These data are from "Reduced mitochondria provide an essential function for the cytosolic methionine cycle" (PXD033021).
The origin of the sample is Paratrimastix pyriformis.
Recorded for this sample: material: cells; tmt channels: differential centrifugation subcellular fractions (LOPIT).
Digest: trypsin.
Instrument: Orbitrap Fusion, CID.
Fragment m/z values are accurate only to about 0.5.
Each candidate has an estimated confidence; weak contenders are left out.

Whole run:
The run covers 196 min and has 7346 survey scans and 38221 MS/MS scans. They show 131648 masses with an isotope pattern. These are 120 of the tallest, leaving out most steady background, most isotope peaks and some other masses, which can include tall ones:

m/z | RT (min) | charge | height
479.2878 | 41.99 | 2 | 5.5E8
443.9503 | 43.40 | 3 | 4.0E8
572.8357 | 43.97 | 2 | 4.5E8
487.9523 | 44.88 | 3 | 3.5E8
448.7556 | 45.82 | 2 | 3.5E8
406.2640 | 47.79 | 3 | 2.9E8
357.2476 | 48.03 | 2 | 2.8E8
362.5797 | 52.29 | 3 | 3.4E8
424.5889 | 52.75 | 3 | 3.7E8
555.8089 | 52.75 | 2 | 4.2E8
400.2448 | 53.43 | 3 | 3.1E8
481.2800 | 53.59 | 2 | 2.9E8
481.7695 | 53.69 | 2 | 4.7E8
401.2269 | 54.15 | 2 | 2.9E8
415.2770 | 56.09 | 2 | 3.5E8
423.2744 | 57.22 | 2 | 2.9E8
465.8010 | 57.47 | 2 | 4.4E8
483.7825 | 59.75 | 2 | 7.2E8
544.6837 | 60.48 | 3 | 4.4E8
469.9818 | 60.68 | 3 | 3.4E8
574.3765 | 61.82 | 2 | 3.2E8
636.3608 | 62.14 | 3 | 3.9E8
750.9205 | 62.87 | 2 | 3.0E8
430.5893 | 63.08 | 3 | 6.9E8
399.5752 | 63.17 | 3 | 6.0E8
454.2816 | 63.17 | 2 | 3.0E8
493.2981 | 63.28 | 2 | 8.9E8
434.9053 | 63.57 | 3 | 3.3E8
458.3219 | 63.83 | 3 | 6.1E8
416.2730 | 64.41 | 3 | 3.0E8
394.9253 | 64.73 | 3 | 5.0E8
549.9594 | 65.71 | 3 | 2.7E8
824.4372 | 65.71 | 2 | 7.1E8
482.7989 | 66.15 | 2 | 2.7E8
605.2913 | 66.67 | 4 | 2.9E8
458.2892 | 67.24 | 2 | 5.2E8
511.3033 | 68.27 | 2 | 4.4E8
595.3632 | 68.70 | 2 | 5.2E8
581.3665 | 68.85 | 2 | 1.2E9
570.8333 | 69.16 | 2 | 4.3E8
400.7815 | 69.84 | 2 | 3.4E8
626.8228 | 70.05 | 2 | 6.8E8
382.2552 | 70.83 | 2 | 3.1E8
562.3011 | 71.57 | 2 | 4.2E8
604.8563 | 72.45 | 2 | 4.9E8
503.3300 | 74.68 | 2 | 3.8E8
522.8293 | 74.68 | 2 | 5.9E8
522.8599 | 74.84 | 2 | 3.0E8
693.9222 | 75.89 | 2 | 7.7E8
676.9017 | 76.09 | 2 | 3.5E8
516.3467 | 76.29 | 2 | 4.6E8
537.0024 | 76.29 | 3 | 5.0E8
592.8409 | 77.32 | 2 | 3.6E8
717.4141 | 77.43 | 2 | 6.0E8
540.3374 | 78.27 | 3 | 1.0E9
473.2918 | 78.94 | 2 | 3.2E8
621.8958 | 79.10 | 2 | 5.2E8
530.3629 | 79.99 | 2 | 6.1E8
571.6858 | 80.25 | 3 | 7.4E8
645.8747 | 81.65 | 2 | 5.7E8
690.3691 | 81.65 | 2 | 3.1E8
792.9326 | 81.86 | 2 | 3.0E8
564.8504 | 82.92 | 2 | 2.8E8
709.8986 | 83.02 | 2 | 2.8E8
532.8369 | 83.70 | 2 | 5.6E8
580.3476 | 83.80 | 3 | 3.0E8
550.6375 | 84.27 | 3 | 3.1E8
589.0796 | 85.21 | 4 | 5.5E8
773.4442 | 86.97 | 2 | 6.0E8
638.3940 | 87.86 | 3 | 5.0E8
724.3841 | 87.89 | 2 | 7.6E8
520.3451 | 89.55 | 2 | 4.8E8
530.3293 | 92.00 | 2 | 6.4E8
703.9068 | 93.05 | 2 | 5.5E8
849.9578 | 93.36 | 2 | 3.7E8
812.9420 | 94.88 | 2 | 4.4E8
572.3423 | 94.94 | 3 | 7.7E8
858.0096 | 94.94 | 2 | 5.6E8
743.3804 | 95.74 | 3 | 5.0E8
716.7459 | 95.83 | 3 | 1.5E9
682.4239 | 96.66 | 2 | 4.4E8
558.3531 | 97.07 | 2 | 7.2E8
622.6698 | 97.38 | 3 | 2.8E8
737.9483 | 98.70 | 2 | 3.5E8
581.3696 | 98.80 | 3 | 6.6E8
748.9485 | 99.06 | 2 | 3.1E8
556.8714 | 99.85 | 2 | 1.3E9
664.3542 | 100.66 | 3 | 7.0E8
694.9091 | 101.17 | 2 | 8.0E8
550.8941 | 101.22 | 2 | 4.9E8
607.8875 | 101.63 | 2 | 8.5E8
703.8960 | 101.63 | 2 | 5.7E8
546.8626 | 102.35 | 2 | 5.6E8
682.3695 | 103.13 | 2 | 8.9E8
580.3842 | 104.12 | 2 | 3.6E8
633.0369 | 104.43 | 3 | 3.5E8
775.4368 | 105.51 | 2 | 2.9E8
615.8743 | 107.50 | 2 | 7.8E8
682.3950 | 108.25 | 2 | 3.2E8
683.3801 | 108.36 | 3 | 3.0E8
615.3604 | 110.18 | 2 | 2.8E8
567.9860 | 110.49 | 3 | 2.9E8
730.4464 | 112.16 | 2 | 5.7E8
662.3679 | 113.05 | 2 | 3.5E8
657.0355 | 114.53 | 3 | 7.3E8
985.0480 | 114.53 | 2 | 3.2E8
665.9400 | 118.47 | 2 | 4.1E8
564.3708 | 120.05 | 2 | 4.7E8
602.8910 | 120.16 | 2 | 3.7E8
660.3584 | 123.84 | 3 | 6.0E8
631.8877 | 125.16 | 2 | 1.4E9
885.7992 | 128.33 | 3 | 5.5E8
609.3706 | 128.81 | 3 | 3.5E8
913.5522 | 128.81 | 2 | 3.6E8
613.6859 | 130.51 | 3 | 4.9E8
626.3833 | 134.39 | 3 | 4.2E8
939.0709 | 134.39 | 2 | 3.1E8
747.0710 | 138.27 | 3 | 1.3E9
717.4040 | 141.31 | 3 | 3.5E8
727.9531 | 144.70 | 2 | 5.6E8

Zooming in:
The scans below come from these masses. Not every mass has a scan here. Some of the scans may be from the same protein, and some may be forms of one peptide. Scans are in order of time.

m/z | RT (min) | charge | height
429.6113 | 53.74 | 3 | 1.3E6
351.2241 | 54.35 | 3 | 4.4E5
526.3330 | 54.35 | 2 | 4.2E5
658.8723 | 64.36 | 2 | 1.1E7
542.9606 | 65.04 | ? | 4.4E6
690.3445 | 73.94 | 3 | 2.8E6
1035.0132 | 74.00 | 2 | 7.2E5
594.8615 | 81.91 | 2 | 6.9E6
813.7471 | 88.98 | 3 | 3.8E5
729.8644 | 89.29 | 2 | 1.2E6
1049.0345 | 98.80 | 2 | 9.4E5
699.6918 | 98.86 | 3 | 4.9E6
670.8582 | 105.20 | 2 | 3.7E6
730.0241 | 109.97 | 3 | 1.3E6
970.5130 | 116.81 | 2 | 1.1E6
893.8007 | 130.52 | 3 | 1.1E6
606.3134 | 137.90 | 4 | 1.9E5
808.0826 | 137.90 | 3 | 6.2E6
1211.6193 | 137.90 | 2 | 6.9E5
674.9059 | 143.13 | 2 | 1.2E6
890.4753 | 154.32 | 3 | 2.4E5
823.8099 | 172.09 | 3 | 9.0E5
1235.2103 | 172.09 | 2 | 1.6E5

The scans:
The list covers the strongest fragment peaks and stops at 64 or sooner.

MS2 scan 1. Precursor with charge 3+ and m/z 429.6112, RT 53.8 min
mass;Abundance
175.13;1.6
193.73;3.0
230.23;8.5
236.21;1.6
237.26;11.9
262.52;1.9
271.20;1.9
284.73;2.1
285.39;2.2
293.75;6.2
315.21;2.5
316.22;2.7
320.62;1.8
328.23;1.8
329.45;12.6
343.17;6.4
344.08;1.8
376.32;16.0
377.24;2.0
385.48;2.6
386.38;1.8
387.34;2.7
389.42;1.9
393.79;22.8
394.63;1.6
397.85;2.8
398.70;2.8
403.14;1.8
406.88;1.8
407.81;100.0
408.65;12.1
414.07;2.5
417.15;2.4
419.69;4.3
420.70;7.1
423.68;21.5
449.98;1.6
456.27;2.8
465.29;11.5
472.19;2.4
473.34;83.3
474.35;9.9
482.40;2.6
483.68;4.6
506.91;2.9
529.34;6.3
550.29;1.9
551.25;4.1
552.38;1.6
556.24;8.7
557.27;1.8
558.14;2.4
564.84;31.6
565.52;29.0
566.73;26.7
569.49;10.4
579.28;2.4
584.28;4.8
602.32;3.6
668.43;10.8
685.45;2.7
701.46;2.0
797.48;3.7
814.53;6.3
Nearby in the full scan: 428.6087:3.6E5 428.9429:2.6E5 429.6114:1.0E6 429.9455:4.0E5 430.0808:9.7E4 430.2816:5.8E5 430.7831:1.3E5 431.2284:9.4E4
Proposed peptide: [+229.1629]-RISVEPK[+229.1629] (0.99)
What each peak is: 237.26 [y2^2+]; 376.32 [y1]; 377.24 [y1 isotope]; 407.81 [b5^2+]; 423.68 [precursor-18^3+]; 473.34 [y2]; 474.35 [y2 isotope]; 482.40 [b2-17]; 569.49 [b3-17]; 602.32 [y3]; 668.43 [b4-17]; 685.45 [b4]; 701.46 [y4]; 814.53 [b5]

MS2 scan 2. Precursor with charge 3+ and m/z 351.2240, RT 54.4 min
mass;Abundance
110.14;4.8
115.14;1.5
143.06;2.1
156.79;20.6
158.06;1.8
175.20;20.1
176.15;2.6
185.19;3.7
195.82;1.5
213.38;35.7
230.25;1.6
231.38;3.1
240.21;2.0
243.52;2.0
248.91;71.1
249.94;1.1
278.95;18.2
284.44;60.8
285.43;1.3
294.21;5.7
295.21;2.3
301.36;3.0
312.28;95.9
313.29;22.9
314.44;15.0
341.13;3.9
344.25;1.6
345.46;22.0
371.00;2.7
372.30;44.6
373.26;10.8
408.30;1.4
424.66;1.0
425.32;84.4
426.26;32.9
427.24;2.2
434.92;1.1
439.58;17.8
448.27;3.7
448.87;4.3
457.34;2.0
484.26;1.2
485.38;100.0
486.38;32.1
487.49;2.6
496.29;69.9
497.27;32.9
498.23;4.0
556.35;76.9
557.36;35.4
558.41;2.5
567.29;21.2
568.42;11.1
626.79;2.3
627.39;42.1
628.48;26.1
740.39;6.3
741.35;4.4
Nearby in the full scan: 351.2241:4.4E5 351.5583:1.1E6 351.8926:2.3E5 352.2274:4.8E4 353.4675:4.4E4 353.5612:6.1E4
Proposed peptide: [+229.1629]-AALAALHR (0.99)
What each peak is: 110.14 [immonium H]; 156.79 [y2^2+]; 175.20 [y1]; 213.38 [y3^2+]; 248.91 [y4^2+]; 278.95 [b4^2+]; 284.44 [y5^2+]; 294.21 [y2-18]; 301.36 [b1]; 312.28 [y2]; 345.46 [precursor-18^3+]; 371.00 [b6^2+]; 372.30 [b2]; 373.26 [b2 isotope]; 425.32 [y3]; 426.26 [y3 isotope]; 439.58 [b7^2+]; 457.34 [a3]; 485.38 [b3]; 486.38 [b3 isotope]; 496.29 [y4]; 556.35 [b4]; 557.36 [b4 isotope]; 567.29 [y5]; 627.39 [b5]; 740.39 [b6]

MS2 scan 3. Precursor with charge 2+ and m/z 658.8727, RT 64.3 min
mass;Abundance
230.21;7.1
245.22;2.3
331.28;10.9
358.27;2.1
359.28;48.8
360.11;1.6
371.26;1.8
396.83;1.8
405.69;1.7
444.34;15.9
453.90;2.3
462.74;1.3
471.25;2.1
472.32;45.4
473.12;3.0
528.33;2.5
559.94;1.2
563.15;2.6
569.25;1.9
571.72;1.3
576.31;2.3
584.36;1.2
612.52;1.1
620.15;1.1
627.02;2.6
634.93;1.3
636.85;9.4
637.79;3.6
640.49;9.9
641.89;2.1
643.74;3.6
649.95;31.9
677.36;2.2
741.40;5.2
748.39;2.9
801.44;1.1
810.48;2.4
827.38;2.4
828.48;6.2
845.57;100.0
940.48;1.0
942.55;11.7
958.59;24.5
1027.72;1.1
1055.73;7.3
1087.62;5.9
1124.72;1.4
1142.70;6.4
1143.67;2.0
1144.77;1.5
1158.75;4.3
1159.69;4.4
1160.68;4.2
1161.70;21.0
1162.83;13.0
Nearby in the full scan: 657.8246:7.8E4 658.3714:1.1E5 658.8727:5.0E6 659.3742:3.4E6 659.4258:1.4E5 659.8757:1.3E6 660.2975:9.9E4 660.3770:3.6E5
Proposed peptide: [+229.1629]-EIPATSNISR (0.99)
What each peak is: 245.22 [y2-17]; 331.28 [a1]; 358.27 [y3-17]; 359.28 [b1]; 360.11 [b1 isotope]; 444.34 [a2]; 472.32 [b2]; 473.12 [b2 isotope]; 576.31 [y5]; 640.49 [b4]; 649.95 [precursor-18^2+]; 677.36 [y6]; 741.40 [b5]; 748.39 [y7]; 810.48 [b6-18]; 845.57 [y8]; 942.55 [b7]; 958.59 [y9]; 1055.73 [b8]; 1124.72 [b9-18]; 1142.70 [b9]; 1143.67 [b9 isotope]

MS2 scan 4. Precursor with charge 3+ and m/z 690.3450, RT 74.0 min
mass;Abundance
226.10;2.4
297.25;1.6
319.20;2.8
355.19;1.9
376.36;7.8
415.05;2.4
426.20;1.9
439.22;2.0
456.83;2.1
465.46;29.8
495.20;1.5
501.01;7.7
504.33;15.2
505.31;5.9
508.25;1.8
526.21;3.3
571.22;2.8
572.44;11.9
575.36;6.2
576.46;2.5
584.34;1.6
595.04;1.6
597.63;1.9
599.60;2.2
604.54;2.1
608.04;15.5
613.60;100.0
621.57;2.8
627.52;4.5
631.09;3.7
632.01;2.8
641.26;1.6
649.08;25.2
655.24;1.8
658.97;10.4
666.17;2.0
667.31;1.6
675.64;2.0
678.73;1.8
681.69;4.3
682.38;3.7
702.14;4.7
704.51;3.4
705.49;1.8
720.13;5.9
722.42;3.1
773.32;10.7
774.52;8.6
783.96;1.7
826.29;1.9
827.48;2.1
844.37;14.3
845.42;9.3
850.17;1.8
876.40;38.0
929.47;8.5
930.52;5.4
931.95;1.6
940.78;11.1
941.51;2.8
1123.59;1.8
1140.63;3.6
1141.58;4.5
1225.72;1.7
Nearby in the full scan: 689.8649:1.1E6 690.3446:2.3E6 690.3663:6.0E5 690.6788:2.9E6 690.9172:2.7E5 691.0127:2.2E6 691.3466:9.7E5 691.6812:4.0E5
Proposed peptide: [+42.0106]-M[+15.9949]EPNTAAAPQAPQEAQK[+229.1629] (0.99)
What each peak is: 319.20 [b2]; 376.36 [y1]; 465.46 [y6^2+]; 501.01 [y7^2+]; 504.33 [y2]; 505.31 [y2 isotope]; 526.21 [b10-18^2+]; 575.36 [y3]; 576.46 [y3 isotope]; 613.60 [y9^2+]; 631.09 [b5]; 649.08 [y10^2+]; 702.14 [b6]; 704.51 [y4]; 705.49 [y4 isotope]; 720.13 [y12^2+]; 773.32 [b7]; 827.48 [y14^2+]; 844.37 [b8]; 845.42 [b8 isotope]; 876.40 [y15^2+]; 929.47 [y6]; 930.52 [y6 isotope]; 940.78 [y16^2+]; 941.51 [b9]; 1140.63 [b11]

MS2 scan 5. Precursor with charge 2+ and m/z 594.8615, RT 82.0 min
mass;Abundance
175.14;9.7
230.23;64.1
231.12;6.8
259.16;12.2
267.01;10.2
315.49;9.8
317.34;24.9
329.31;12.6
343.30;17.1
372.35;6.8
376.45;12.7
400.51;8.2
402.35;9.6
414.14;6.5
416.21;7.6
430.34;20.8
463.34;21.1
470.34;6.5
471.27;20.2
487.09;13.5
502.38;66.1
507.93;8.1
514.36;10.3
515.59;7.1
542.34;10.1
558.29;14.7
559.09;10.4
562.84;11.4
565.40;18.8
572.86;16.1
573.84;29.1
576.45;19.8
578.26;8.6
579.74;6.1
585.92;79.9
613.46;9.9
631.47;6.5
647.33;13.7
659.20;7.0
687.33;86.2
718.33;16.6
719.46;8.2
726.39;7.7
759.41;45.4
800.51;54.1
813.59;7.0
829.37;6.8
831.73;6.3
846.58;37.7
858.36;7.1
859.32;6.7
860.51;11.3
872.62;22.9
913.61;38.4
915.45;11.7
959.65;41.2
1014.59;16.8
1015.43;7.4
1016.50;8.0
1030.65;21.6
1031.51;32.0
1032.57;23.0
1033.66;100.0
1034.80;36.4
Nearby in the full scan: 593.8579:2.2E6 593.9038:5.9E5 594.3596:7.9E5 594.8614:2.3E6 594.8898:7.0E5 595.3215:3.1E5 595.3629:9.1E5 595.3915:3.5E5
Proposed peptide: [+229.1629]-SIGAEIITR (0.99)
What each peak is: 175.14 [y1]; 259.16 [y2-17]; 317.34 [b1]; 372.35 [y3-17]; 402.35 [a2]; 430.34 [b2]; 470.34 [b3-17]; 502.38 [y4]; 558.29 [b4]; 585.92 [precursor-18^2+]; 613.46 [y5-18]; 631.47 [y5]; 687.33 [b5]; 759.41 [y7]; 800.51 [b6]; 872.62 [y8]; 913.61 [b7]; 1014.59 [b8]; 1015.43 [b8 isotope]

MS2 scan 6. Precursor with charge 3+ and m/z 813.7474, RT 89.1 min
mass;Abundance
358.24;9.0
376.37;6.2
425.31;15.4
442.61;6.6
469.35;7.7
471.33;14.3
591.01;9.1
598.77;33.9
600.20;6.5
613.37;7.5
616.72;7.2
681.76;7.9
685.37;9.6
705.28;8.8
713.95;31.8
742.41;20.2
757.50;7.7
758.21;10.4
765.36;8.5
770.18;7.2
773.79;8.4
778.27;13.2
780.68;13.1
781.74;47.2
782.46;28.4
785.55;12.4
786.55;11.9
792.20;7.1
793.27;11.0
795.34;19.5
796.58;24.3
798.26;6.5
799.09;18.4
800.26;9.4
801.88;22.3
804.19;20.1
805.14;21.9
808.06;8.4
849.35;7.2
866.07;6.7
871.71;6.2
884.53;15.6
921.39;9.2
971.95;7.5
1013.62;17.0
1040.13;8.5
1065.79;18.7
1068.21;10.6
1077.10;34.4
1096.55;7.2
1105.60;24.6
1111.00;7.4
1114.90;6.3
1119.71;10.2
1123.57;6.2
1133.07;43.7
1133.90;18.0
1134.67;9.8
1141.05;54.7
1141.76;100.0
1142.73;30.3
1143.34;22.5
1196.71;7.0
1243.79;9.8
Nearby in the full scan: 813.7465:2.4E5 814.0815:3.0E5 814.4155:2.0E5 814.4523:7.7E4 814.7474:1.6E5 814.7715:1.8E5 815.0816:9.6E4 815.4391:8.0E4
Proposed peptide: [+229.1629]-GPLTSGAAETEMSEMK[+229.1629]GER (0.99)
What each peak is: 425.31 [y5^2+]; 469.35 [a3]; 598.77 [y8^2+ or b4]; 613.37 [b11-18^2+]; 685.37 [b5]; 713.95 [y10^2+]; 742.41 [b6]; 778.27 [y11^2+]; 785.55 [a7]; 805.14 [y12-18^2+]; 808.06 [precursor-18^3+]; 884.53 [b8]; 921.39 [y15^2+]; 971.95 [y16^2+]; 1013.62 [b9]; 1040.13 [b16^2+]; 1065.79 [y7]; 1077.10 [y18^2+]; 1096.55 [b10-18]; 1114.90 [b10]; 1133.07 [b18^2+]; 1196.71 [y8]; 1243.79 [b11]

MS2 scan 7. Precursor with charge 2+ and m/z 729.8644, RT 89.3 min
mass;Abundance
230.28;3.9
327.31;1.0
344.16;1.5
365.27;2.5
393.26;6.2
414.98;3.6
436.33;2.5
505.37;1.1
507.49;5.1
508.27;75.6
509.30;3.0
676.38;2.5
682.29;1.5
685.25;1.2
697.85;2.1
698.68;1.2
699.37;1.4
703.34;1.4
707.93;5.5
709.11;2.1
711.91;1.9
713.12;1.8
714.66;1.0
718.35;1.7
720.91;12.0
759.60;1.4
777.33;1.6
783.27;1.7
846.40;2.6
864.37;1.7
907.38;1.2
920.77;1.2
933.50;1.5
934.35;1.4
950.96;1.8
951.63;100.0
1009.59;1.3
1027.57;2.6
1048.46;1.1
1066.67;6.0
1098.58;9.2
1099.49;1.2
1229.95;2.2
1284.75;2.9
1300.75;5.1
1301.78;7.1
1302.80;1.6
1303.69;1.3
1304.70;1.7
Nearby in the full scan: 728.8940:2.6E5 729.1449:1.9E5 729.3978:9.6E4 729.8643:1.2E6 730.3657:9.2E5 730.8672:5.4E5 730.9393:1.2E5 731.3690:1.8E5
Proposed peptide: [+229.1629]-YDPATSYAWR (0.99)
What each peak is: 365.27 [a1]; 393.26 [b1]; 508.27 [b2]; 509.30 [b2 isotope]; 676.38 [b4]; 720.91 [precursor-18^2+]; 846.40 [b6-18]; 951.63 [y8]; 1027.57 [b7]; 1066.67 [y9]; 1098.58 [b8]; 1099.49 [b8 isotope]; 1284.75 [b9]

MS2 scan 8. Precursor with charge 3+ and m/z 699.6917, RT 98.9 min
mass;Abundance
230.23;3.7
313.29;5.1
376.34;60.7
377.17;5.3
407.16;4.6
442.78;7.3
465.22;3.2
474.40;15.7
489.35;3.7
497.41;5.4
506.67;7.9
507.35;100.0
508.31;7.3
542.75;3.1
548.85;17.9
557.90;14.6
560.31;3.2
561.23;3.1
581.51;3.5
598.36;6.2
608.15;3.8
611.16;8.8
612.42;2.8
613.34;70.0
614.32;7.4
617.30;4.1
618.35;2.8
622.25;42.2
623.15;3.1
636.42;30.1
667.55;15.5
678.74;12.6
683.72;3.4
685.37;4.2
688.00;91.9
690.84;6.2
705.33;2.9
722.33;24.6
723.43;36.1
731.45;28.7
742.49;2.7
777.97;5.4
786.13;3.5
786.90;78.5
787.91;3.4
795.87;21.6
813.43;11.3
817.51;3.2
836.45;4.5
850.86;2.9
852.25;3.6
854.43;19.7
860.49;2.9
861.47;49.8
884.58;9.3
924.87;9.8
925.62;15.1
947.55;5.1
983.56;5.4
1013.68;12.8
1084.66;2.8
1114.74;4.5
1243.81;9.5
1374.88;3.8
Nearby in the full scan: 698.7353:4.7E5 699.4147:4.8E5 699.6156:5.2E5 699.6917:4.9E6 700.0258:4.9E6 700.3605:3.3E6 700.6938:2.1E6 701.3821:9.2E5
Against scan 6, the neutral mass is about 342.17 Da lighter. Recurring here: that scan's b5, b6, b8, b9, b10 and b11. Shifted by that mass: that scan's y7 to 723.43 (y4 here), y8 to 854.43 (y5 here).
Proposed peptide: [+229.1629]-GPLTSGAAETEMSEMK[+229.1629] (0.99)
What each peak is: 376.34 [y1]; 377.17 [y1 isotope]; 442.78 [b8^2+]; 489.35 [y2-18]; 497.41 [b3]; 507.35 [y2]; 508.31 [y2 isotope]; 548.85 [b10-18^2+]; 557.90 [b10^2+]; 613.34 [b11-18^2+]; 622.25 [b11^2+]; 636.42 [y3]; 667.55 [b5-18]; 678.74 [y10^2+ or b12-18^2+]; 685.37 [b5]; 688.00 [b12^2+]; 722.33 [b13-18^2+]; 723.43 [y4]; 731.45 [b13^2+]; 742.49 [b6]; 786.90 [b14-18^2+]; 795.87 [b14^2+]; 813.43 [b7]; 836.45 [y5-18]; 854.43 [y5]; 861.47 [b15^2+]; 884.58 [b8]; 983.56 [y6]; 1013.68 [b9]; 1084.66 [y7]; 1114.74 [b10]; 1243.81 [b11]; 1374.88 [b12]

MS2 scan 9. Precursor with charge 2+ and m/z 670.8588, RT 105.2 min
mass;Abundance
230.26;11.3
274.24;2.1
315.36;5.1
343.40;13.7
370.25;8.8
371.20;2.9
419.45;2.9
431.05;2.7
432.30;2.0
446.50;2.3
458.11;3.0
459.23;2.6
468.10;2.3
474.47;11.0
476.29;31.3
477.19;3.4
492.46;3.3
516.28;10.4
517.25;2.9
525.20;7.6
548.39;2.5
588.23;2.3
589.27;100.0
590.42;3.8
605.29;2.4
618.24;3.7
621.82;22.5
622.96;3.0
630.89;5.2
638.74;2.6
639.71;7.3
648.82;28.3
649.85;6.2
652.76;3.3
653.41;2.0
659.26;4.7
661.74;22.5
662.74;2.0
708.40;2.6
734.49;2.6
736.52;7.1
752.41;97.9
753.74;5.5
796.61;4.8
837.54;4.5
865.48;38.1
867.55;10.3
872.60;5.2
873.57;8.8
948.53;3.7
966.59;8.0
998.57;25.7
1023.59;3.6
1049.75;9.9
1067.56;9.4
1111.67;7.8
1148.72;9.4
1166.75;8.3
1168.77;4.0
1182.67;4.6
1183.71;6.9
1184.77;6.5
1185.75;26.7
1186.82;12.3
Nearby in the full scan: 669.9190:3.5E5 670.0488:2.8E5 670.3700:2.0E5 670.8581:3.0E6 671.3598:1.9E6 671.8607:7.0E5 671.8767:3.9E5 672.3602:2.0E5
Proposed peptide: [+229.1629]-LMDFETTVR (0.99)
What each peak is: 274.24 [y2]; 315.36 [a1]; 343.40 [b1]; 446.50 [a2]; 474.47 [b2]; 476.29 [y4]; 477.19 [y4 isotope]; 589.27 [b3]; 590.42 [b3 isotope]; 605.29 [y5]; 661.74 [precursor-18^2+]; 734.49 [y6-18]; 736.52 [b4]; 752.41 [y6]; 837.54 [a5]; 865.48 [b5]; 867.55 [y7]; 948.53 [b6-18]; 966.59 [b6]; 998.57 [y8]; 1049.75 [b7-18]; 1067.56 [b7]; 1148.72 [b8-18]; 1166.75 [b8]

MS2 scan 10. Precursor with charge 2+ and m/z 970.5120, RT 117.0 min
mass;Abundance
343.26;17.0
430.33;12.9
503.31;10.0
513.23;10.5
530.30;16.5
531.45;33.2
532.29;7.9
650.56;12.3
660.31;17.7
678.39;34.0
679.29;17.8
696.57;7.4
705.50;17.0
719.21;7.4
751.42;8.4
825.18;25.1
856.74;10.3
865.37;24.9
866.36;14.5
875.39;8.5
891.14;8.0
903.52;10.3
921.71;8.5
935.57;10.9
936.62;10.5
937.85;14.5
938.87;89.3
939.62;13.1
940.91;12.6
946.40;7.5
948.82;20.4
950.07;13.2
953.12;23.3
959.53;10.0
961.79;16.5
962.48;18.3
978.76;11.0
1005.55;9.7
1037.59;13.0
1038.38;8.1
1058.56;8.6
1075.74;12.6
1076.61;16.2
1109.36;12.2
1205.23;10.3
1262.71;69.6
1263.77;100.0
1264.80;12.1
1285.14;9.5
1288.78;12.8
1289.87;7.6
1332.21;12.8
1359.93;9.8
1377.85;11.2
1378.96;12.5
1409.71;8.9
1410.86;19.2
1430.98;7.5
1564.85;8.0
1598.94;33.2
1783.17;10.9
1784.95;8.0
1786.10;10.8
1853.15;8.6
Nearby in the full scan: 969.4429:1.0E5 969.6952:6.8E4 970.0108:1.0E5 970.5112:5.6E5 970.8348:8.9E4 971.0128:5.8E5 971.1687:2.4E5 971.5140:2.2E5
Proposed peptide: [+229.1629]-LSTFPQTAPYVEMAR (0.99)
What each peak is: 343.26 [b1]; 430.33 [b2]; 503.31 [a3]; 513.23 [b3-18]; 531.45 [b3]; 532.29 [b3 isotope]; 650.56 [a4]; 660.31 [b4-18]; 678.39 [b4]; 679.29 [b4 isotope]; 696.57 [y12-18^2+]; 705.50 [y12^2+]; 751.42 [y6-17]; 865.37 [y7]; 866.36 [y7 isotope]; 903.52 [b6]; 961.79 [precursor-18^2+]; 1037.59 [y9]; 1058.56 [b8-17]; 1075.74 [b8]; 1262.71 [y11]; 1409.71 [y12]

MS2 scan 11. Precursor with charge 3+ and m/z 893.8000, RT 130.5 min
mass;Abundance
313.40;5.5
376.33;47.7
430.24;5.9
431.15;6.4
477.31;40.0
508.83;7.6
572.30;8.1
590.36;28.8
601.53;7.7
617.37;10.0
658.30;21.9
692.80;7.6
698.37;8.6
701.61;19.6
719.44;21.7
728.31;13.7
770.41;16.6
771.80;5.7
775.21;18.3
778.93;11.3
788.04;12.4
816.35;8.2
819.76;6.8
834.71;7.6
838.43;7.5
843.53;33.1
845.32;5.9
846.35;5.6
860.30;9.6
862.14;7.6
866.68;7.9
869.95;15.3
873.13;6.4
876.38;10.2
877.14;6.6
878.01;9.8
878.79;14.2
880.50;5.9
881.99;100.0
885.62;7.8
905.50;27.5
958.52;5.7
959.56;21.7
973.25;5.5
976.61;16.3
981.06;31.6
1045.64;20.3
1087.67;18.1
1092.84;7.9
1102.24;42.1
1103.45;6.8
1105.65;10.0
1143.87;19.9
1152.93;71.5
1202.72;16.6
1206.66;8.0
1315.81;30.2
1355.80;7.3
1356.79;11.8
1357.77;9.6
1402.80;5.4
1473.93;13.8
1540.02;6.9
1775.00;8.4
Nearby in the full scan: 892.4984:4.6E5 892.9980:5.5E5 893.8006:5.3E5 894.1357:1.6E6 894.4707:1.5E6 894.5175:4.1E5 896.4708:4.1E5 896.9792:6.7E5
Proposed peptide: [+229.1629]-NTGDTGLAGADISATEAWELTK[+229.1629] (0.99)
What each peak is: 376.33 [y1]; 477.31 [y2]; 508.83 [b9^2+]; 572.30 [y3-18]; 590.36 [y3]; 617.37 [b4]; 658.30 [b12^2+]; 692.80 [b13-18^2+]; 719.44 [y4]; 728.31 [b14-18^2+]; 775.21 [b6]; 778.93 [b15-18^2+]; 788.04 [b15^2+ or y12-18^2+]; 843.53 [b16-18^2+]; 905.50 [y5]; 958.52 [y6-18]; 959.56 [b8]; 976.61 [y6]; 981.06 [b18^2+]; 1045.64 [b19^2+]; 1087.67 [b10 or y7-18]; 1102.24 [b20^2+]; 1105.65 [y7]; 1143.87 [b21-18^2+]; 1152.93 [b21^2+]; 1202.72 [b11]; 1206.66 [y8]; 1315.81 [b12]; 1402.80 [b13]; 1473.93 [b14]; 1775.00 [b17]

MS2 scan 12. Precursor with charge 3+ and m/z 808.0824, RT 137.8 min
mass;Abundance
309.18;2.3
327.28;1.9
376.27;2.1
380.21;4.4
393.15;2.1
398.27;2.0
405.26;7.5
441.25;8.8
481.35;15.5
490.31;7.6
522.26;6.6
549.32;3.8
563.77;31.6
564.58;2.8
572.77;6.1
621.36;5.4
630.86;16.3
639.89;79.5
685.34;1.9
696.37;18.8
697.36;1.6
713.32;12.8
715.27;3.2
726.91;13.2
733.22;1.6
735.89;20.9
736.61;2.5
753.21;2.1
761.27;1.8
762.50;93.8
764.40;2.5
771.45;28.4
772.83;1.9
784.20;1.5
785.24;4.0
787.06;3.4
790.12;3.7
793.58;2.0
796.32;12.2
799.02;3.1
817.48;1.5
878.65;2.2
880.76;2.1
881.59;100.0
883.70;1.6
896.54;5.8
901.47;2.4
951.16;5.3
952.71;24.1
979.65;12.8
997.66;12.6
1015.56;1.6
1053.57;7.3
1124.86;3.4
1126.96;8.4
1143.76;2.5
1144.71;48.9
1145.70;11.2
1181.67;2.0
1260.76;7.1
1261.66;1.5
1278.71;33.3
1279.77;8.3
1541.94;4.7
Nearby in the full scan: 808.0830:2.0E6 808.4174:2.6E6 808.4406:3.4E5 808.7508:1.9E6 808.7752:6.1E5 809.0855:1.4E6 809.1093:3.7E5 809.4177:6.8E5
Proposed peptide: [+229.1629]-GYVFLSTFPQTAPYVEM[+15.9949]AR (0.99)
What each peak is: 376.27 [y3-17]; 441.25 [y7^2+]; 522.26 [y4]; 549.32 [b3]; 621.36 [y5]; 630.86 [y11-18^2+]; 639.89 [y11^2+]; 696.37 [b4]; 697.36 [b4 isotope]; 713.32 [y12^2+]; 726.91 [b11-18^2+]; 735.89 [b11^2+]; 762.50 [b12-18^2+]; 771.45 [b12^2+]; 878.65 [b6-18]; 881.59 [y7]; 896.54 [b6]; 901.47 [b14^2+]; 951.16 [b15^2+]; 952.71 [y8]; 979.65 [b7-18]; 997.66 [b7]; 1053.57 [y9]; 1124.86 [b18^2+]; 1144.71 [b8]; 1145.70 [b8 isotope]; 1181.67 [y10]; 1260.76 [y11-18]; 1261.66 [y11-18 isotope]; 1278.71 [y11]; 1279.77 [y11 isotope]; 1541.94 [b12]

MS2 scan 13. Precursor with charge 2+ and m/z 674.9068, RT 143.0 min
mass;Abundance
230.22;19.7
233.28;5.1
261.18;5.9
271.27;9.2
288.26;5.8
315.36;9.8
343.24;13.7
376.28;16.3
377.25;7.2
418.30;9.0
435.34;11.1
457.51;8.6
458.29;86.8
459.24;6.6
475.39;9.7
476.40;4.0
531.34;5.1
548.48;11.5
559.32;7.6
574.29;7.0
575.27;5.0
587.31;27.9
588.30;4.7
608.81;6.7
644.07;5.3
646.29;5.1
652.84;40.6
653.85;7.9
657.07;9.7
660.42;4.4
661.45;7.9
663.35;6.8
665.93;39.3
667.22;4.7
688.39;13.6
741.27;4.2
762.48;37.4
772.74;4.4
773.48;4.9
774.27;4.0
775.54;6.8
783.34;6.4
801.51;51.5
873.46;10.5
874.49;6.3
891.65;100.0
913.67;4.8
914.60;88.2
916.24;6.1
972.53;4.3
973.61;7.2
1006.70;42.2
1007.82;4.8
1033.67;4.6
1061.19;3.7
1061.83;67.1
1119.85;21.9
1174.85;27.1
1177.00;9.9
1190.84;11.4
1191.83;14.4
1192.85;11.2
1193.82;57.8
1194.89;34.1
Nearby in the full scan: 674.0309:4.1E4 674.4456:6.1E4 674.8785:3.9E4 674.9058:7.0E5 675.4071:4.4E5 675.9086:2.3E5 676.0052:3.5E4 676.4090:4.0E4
Proposed peptide: [+229.1629]-LDETLLFLR (0.99)
What each peak is: 271.27 [y2-17]; 288.26 [y2]; 315.36 [a1]; 343.24 [b1]; 418.30 [y3-17]; 435.34 [y3]; 458.29 [b2]; 459.24 [b2 isotope]; 531.34 [y4-17]; 548.48 [y4]; 559.32 [a3]; 587.31 [b3]; 588.30 [b3 isotope]; 660.42 [a4]; 661.45 [y5]; 665.93 [precursor-18^2+]; 688.39 [b4]; 762.48 [y6]; 773.48 [a5]; 801.51 [b5]; 873.46 [y7-18]; 891.65 [y7]; 914.60 [b6]; 1006.70 [y8]; 1007.82 [y8 isotope]; 1033.67 [a7]; 1061.83 [b7]; 1174.85 [b8]

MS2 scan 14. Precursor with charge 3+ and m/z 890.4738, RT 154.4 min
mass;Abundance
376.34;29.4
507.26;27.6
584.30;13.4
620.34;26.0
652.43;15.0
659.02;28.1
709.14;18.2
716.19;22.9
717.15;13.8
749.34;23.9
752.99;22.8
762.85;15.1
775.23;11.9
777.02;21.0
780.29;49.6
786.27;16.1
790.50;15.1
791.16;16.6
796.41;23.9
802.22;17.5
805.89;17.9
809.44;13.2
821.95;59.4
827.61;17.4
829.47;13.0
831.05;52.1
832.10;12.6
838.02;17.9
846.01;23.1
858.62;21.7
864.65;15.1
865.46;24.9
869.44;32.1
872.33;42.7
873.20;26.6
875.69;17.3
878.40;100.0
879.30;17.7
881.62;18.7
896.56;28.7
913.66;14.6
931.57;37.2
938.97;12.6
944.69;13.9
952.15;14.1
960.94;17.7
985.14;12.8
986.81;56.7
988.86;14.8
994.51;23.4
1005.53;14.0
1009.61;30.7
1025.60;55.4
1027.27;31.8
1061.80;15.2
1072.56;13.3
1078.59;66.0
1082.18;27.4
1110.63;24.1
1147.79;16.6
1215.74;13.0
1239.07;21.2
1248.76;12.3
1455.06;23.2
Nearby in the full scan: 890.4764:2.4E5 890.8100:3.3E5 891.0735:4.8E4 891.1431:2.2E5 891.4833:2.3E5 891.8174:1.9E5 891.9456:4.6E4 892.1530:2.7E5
Proposed peptide: [+229.1629]-VC[+57.0215]ESLLFHTDQTIFELMK[+229.1629] (0.99)
What each peak is: 376.34 [y1]; 507.26 [y2]; 620.34 [y3]; 659.02 [b9^2+]; 749.34 [y4]; 780.29 [b11^2+]; 796.41 [y11^2+]; 821.95 [b12-18^2+]; 831.05 [b12^2+]; 896.56 [y5]; 931.57 [b6]; 952.15 [b14-18^2+]; 960.94 [b14^2+]; 1009.61 [y6]; 1025.60 [b15^2+]; 1078.59 [b7]; 1082.18 [b16^2+ or y16-18^2+]; 1110.63 [y7]; 1147.79 [b17^2+]; 1215.74 [b8]

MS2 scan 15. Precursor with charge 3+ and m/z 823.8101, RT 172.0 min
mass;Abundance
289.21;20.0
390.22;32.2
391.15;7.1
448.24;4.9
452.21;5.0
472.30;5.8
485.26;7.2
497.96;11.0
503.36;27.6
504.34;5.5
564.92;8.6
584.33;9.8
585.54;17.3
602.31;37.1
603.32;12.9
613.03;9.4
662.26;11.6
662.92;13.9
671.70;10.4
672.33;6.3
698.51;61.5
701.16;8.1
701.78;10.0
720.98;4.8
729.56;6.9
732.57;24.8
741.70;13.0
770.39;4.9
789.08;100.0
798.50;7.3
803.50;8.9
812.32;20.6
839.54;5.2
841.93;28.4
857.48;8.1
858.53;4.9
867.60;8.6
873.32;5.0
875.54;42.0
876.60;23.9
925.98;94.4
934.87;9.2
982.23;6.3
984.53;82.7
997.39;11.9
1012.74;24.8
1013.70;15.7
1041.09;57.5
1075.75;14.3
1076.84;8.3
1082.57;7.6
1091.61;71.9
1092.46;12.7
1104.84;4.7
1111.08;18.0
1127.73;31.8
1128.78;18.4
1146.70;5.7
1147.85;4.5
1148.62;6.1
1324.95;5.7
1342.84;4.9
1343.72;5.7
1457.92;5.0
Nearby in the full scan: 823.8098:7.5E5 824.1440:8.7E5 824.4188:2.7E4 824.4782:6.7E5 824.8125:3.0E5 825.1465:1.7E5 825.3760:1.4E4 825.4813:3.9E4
Proposed peptide: [+229.1629]-ELLLQSVDPVASLSSVVLTGGR (0.99)
What each peak is: 289.21 [y3]; 390.22 [y4]; 391.15 [y4 isotope]; 472.30 [b2]; 485.26 [y5-18]; 503.36 [y5]; 504.34 [y5 isotope]; 584.33 [y6-18]; 585.54 [b3]; 602.31 [y6]; 603.32 [y6 isotope]; 613.03 [b9^2+]; 698.51 [b4]; 729.56 [y15^2+]; 732.57 [b12-18^2+]; 741.70 [b12^2+]; 789.08 [b13-18^2+]; 841.93 [b14^2+]; 857.48 [y9-18]; 875.54 [y9]; 876.60 [y9 isotope]; 934.87 [b16^2+]; 984.53 [b17^2+]; 1012.74 [b7]; 1013.70 [b7 isotope]; 1041.09 [b18^2+]; 1075.75 [y11]; 1076.84 [y11 isotope]; 1091.61 [b19^2+]; 1127.73 [b8]; 1128.78 [b8 isotope]; 1146.70 [y12]; 1147.85 [y12 isotope]; 1342.84 [y14]; 1457.92 [y15]

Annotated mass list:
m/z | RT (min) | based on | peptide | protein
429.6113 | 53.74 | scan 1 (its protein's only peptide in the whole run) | [+229.1629]-RISVEPK[+229.1629] | Uncharacterized protein (A0ABQ8UPE3) (rests on one peptide)
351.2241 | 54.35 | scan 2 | [+229.1629]-AALAALHR | Syntaxin 16 (A0ABQ8UCJ2)
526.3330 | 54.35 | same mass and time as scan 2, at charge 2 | [+229.1629]-AALAALHR | Syntaxin 16 (A0ABQ8UCJ2)
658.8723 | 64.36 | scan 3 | [+229.1629]-EIPATSNISR | DNA-directed RNA polymerase III subunit RPC3 (A0ABQ8URR7)
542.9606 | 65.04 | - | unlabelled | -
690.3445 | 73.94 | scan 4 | [+42.0106]-M[+15.9949]EPNTAAAPQAPQEAQK[+229.1629] | Reticulon domain-containing protein (A0ABQ8UGZ4)
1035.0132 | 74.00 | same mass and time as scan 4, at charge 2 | [+42.0106]-M[+15.9949]EPNTAAAPQAPQEAQK[+229.1629] | Reticulon domain-containing protein (A0ABQ8UGZ4)
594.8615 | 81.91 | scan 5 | [+229.1629]-SIGAEIITR | DNA-directed RNA polymerase III subunit RPC3 (A0ABQ8URR7)
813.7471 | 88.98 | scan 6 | [+229.1629]-GPLTSGAAETEMSEMK[+229.1629]GER | Syntaxin 16 (A0ABQ8UCJ2)
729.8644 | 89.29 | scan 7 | [+229.1629]-YDPATSYAWR | Choice-of-anchor D domain (A0ABQ8UIP6)
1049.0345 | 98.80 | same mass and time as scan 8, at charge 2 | [+229.1629]-GPLTSGAAETEMSEMK[+229.1629] | Syntaxin 16 (A0ABQ8UCJ2)
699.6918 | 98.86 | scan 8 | [+229.1629]-GPLTSGAAETEMSEMK[+229.1629] | Syntaxin 16 (A0ABQ8UCJ2)
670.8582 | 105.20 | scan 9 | [+229.1629]-LMDFETTVR | DNA-directed RNA polymerase III subunit RPC3 (A0ABQ8URR7)
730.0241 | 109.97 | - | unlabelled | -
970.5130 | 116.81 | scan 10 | [+229.1629]-LSTFPQTAPYVEMAR | Reticulon domain-containing protein (A0ABQ8UGZ4)
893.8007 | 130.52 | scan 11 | [+229.1629]-NTGDTGLAGADISATEAWELTK[+229.1629] | Choice-of-anchor D domain (A0ABQ8UIP6)
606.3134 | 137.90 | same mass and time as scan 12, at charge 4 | [+229.1629]-GYVFLSTFPQTAPYVEM[+15.9949]AR | Reticulon domain-containing protein (A0ABQ8UGZ4)
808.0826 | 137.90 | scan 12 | [+229.1629]-GYVFLSTFPQTAPYVEM[+15.9949]AR | Reticulon domain-containing protein (A0ABQ8UGZ4)
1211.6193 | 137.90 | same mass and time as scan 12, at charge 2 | [+229.1629]-GYVFLSTFPQTAPYVEM[+15.9949]AR | Reticulon domain-containing protein (A0ABQ8UGZ4)
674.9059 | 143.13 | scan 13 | [+229.1629]-LDETLLFLR | DNA-directed RNA polymerase III subunit RPC3 (A0ABQ8URR7)
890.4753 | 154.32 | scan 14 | [+229.1629]-VC[+57.0215]ESLLFHTDQTIFELMK[+229.1629] | DNA-directed RNA polymerase III subunit RPC3 (A0ABQ8URR7)
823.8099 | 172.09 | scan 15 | [+229.1629]-ELLLQSVDPVASLSSVVLTGGR | Choice-of-anchor D domain (A0ABQ8UIP6)
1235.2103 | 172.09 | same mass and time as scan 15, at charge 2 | [+229.1629]-ELLLQSVDPVASLSSVVLTGGR | Choice-of-anchor D domain (A0ABQ8UIP6)

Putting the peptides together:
- Scans 2, 6 and 8: 3 peptides of Syntaxin 16 (PAPYR_8240, A0ABQ8UCJ2). These scans cover residues 214-221 and 314-332 of its 611 residues.
- Scans 3, 5, 9, 13 and 14: 5 peptides of DNA-directed RNA polymerase III subunit RPC3 (PAPYR_3445, A0ABQ8URR7). These scans cover residues 24-41, 69-77, 128-136, 370-379 and 555-563 of its 565 residues.
- Scans 4, 10 and 12: 3 peptides of Reticulon domain-containing protein (PAPYR_5710, A0ABQ8UGZ4). These scans cover residues 1-17 and 183-201 of its 236 residues.
- Scans 7, 11 and 15: 3 peptides of Choice-of-anchor D domain (PAPYR_5643, A0ABQ8UIP6). These scans cover residues 1142-1151, 1706-1727 and 2016-2037 of its 2750 residues.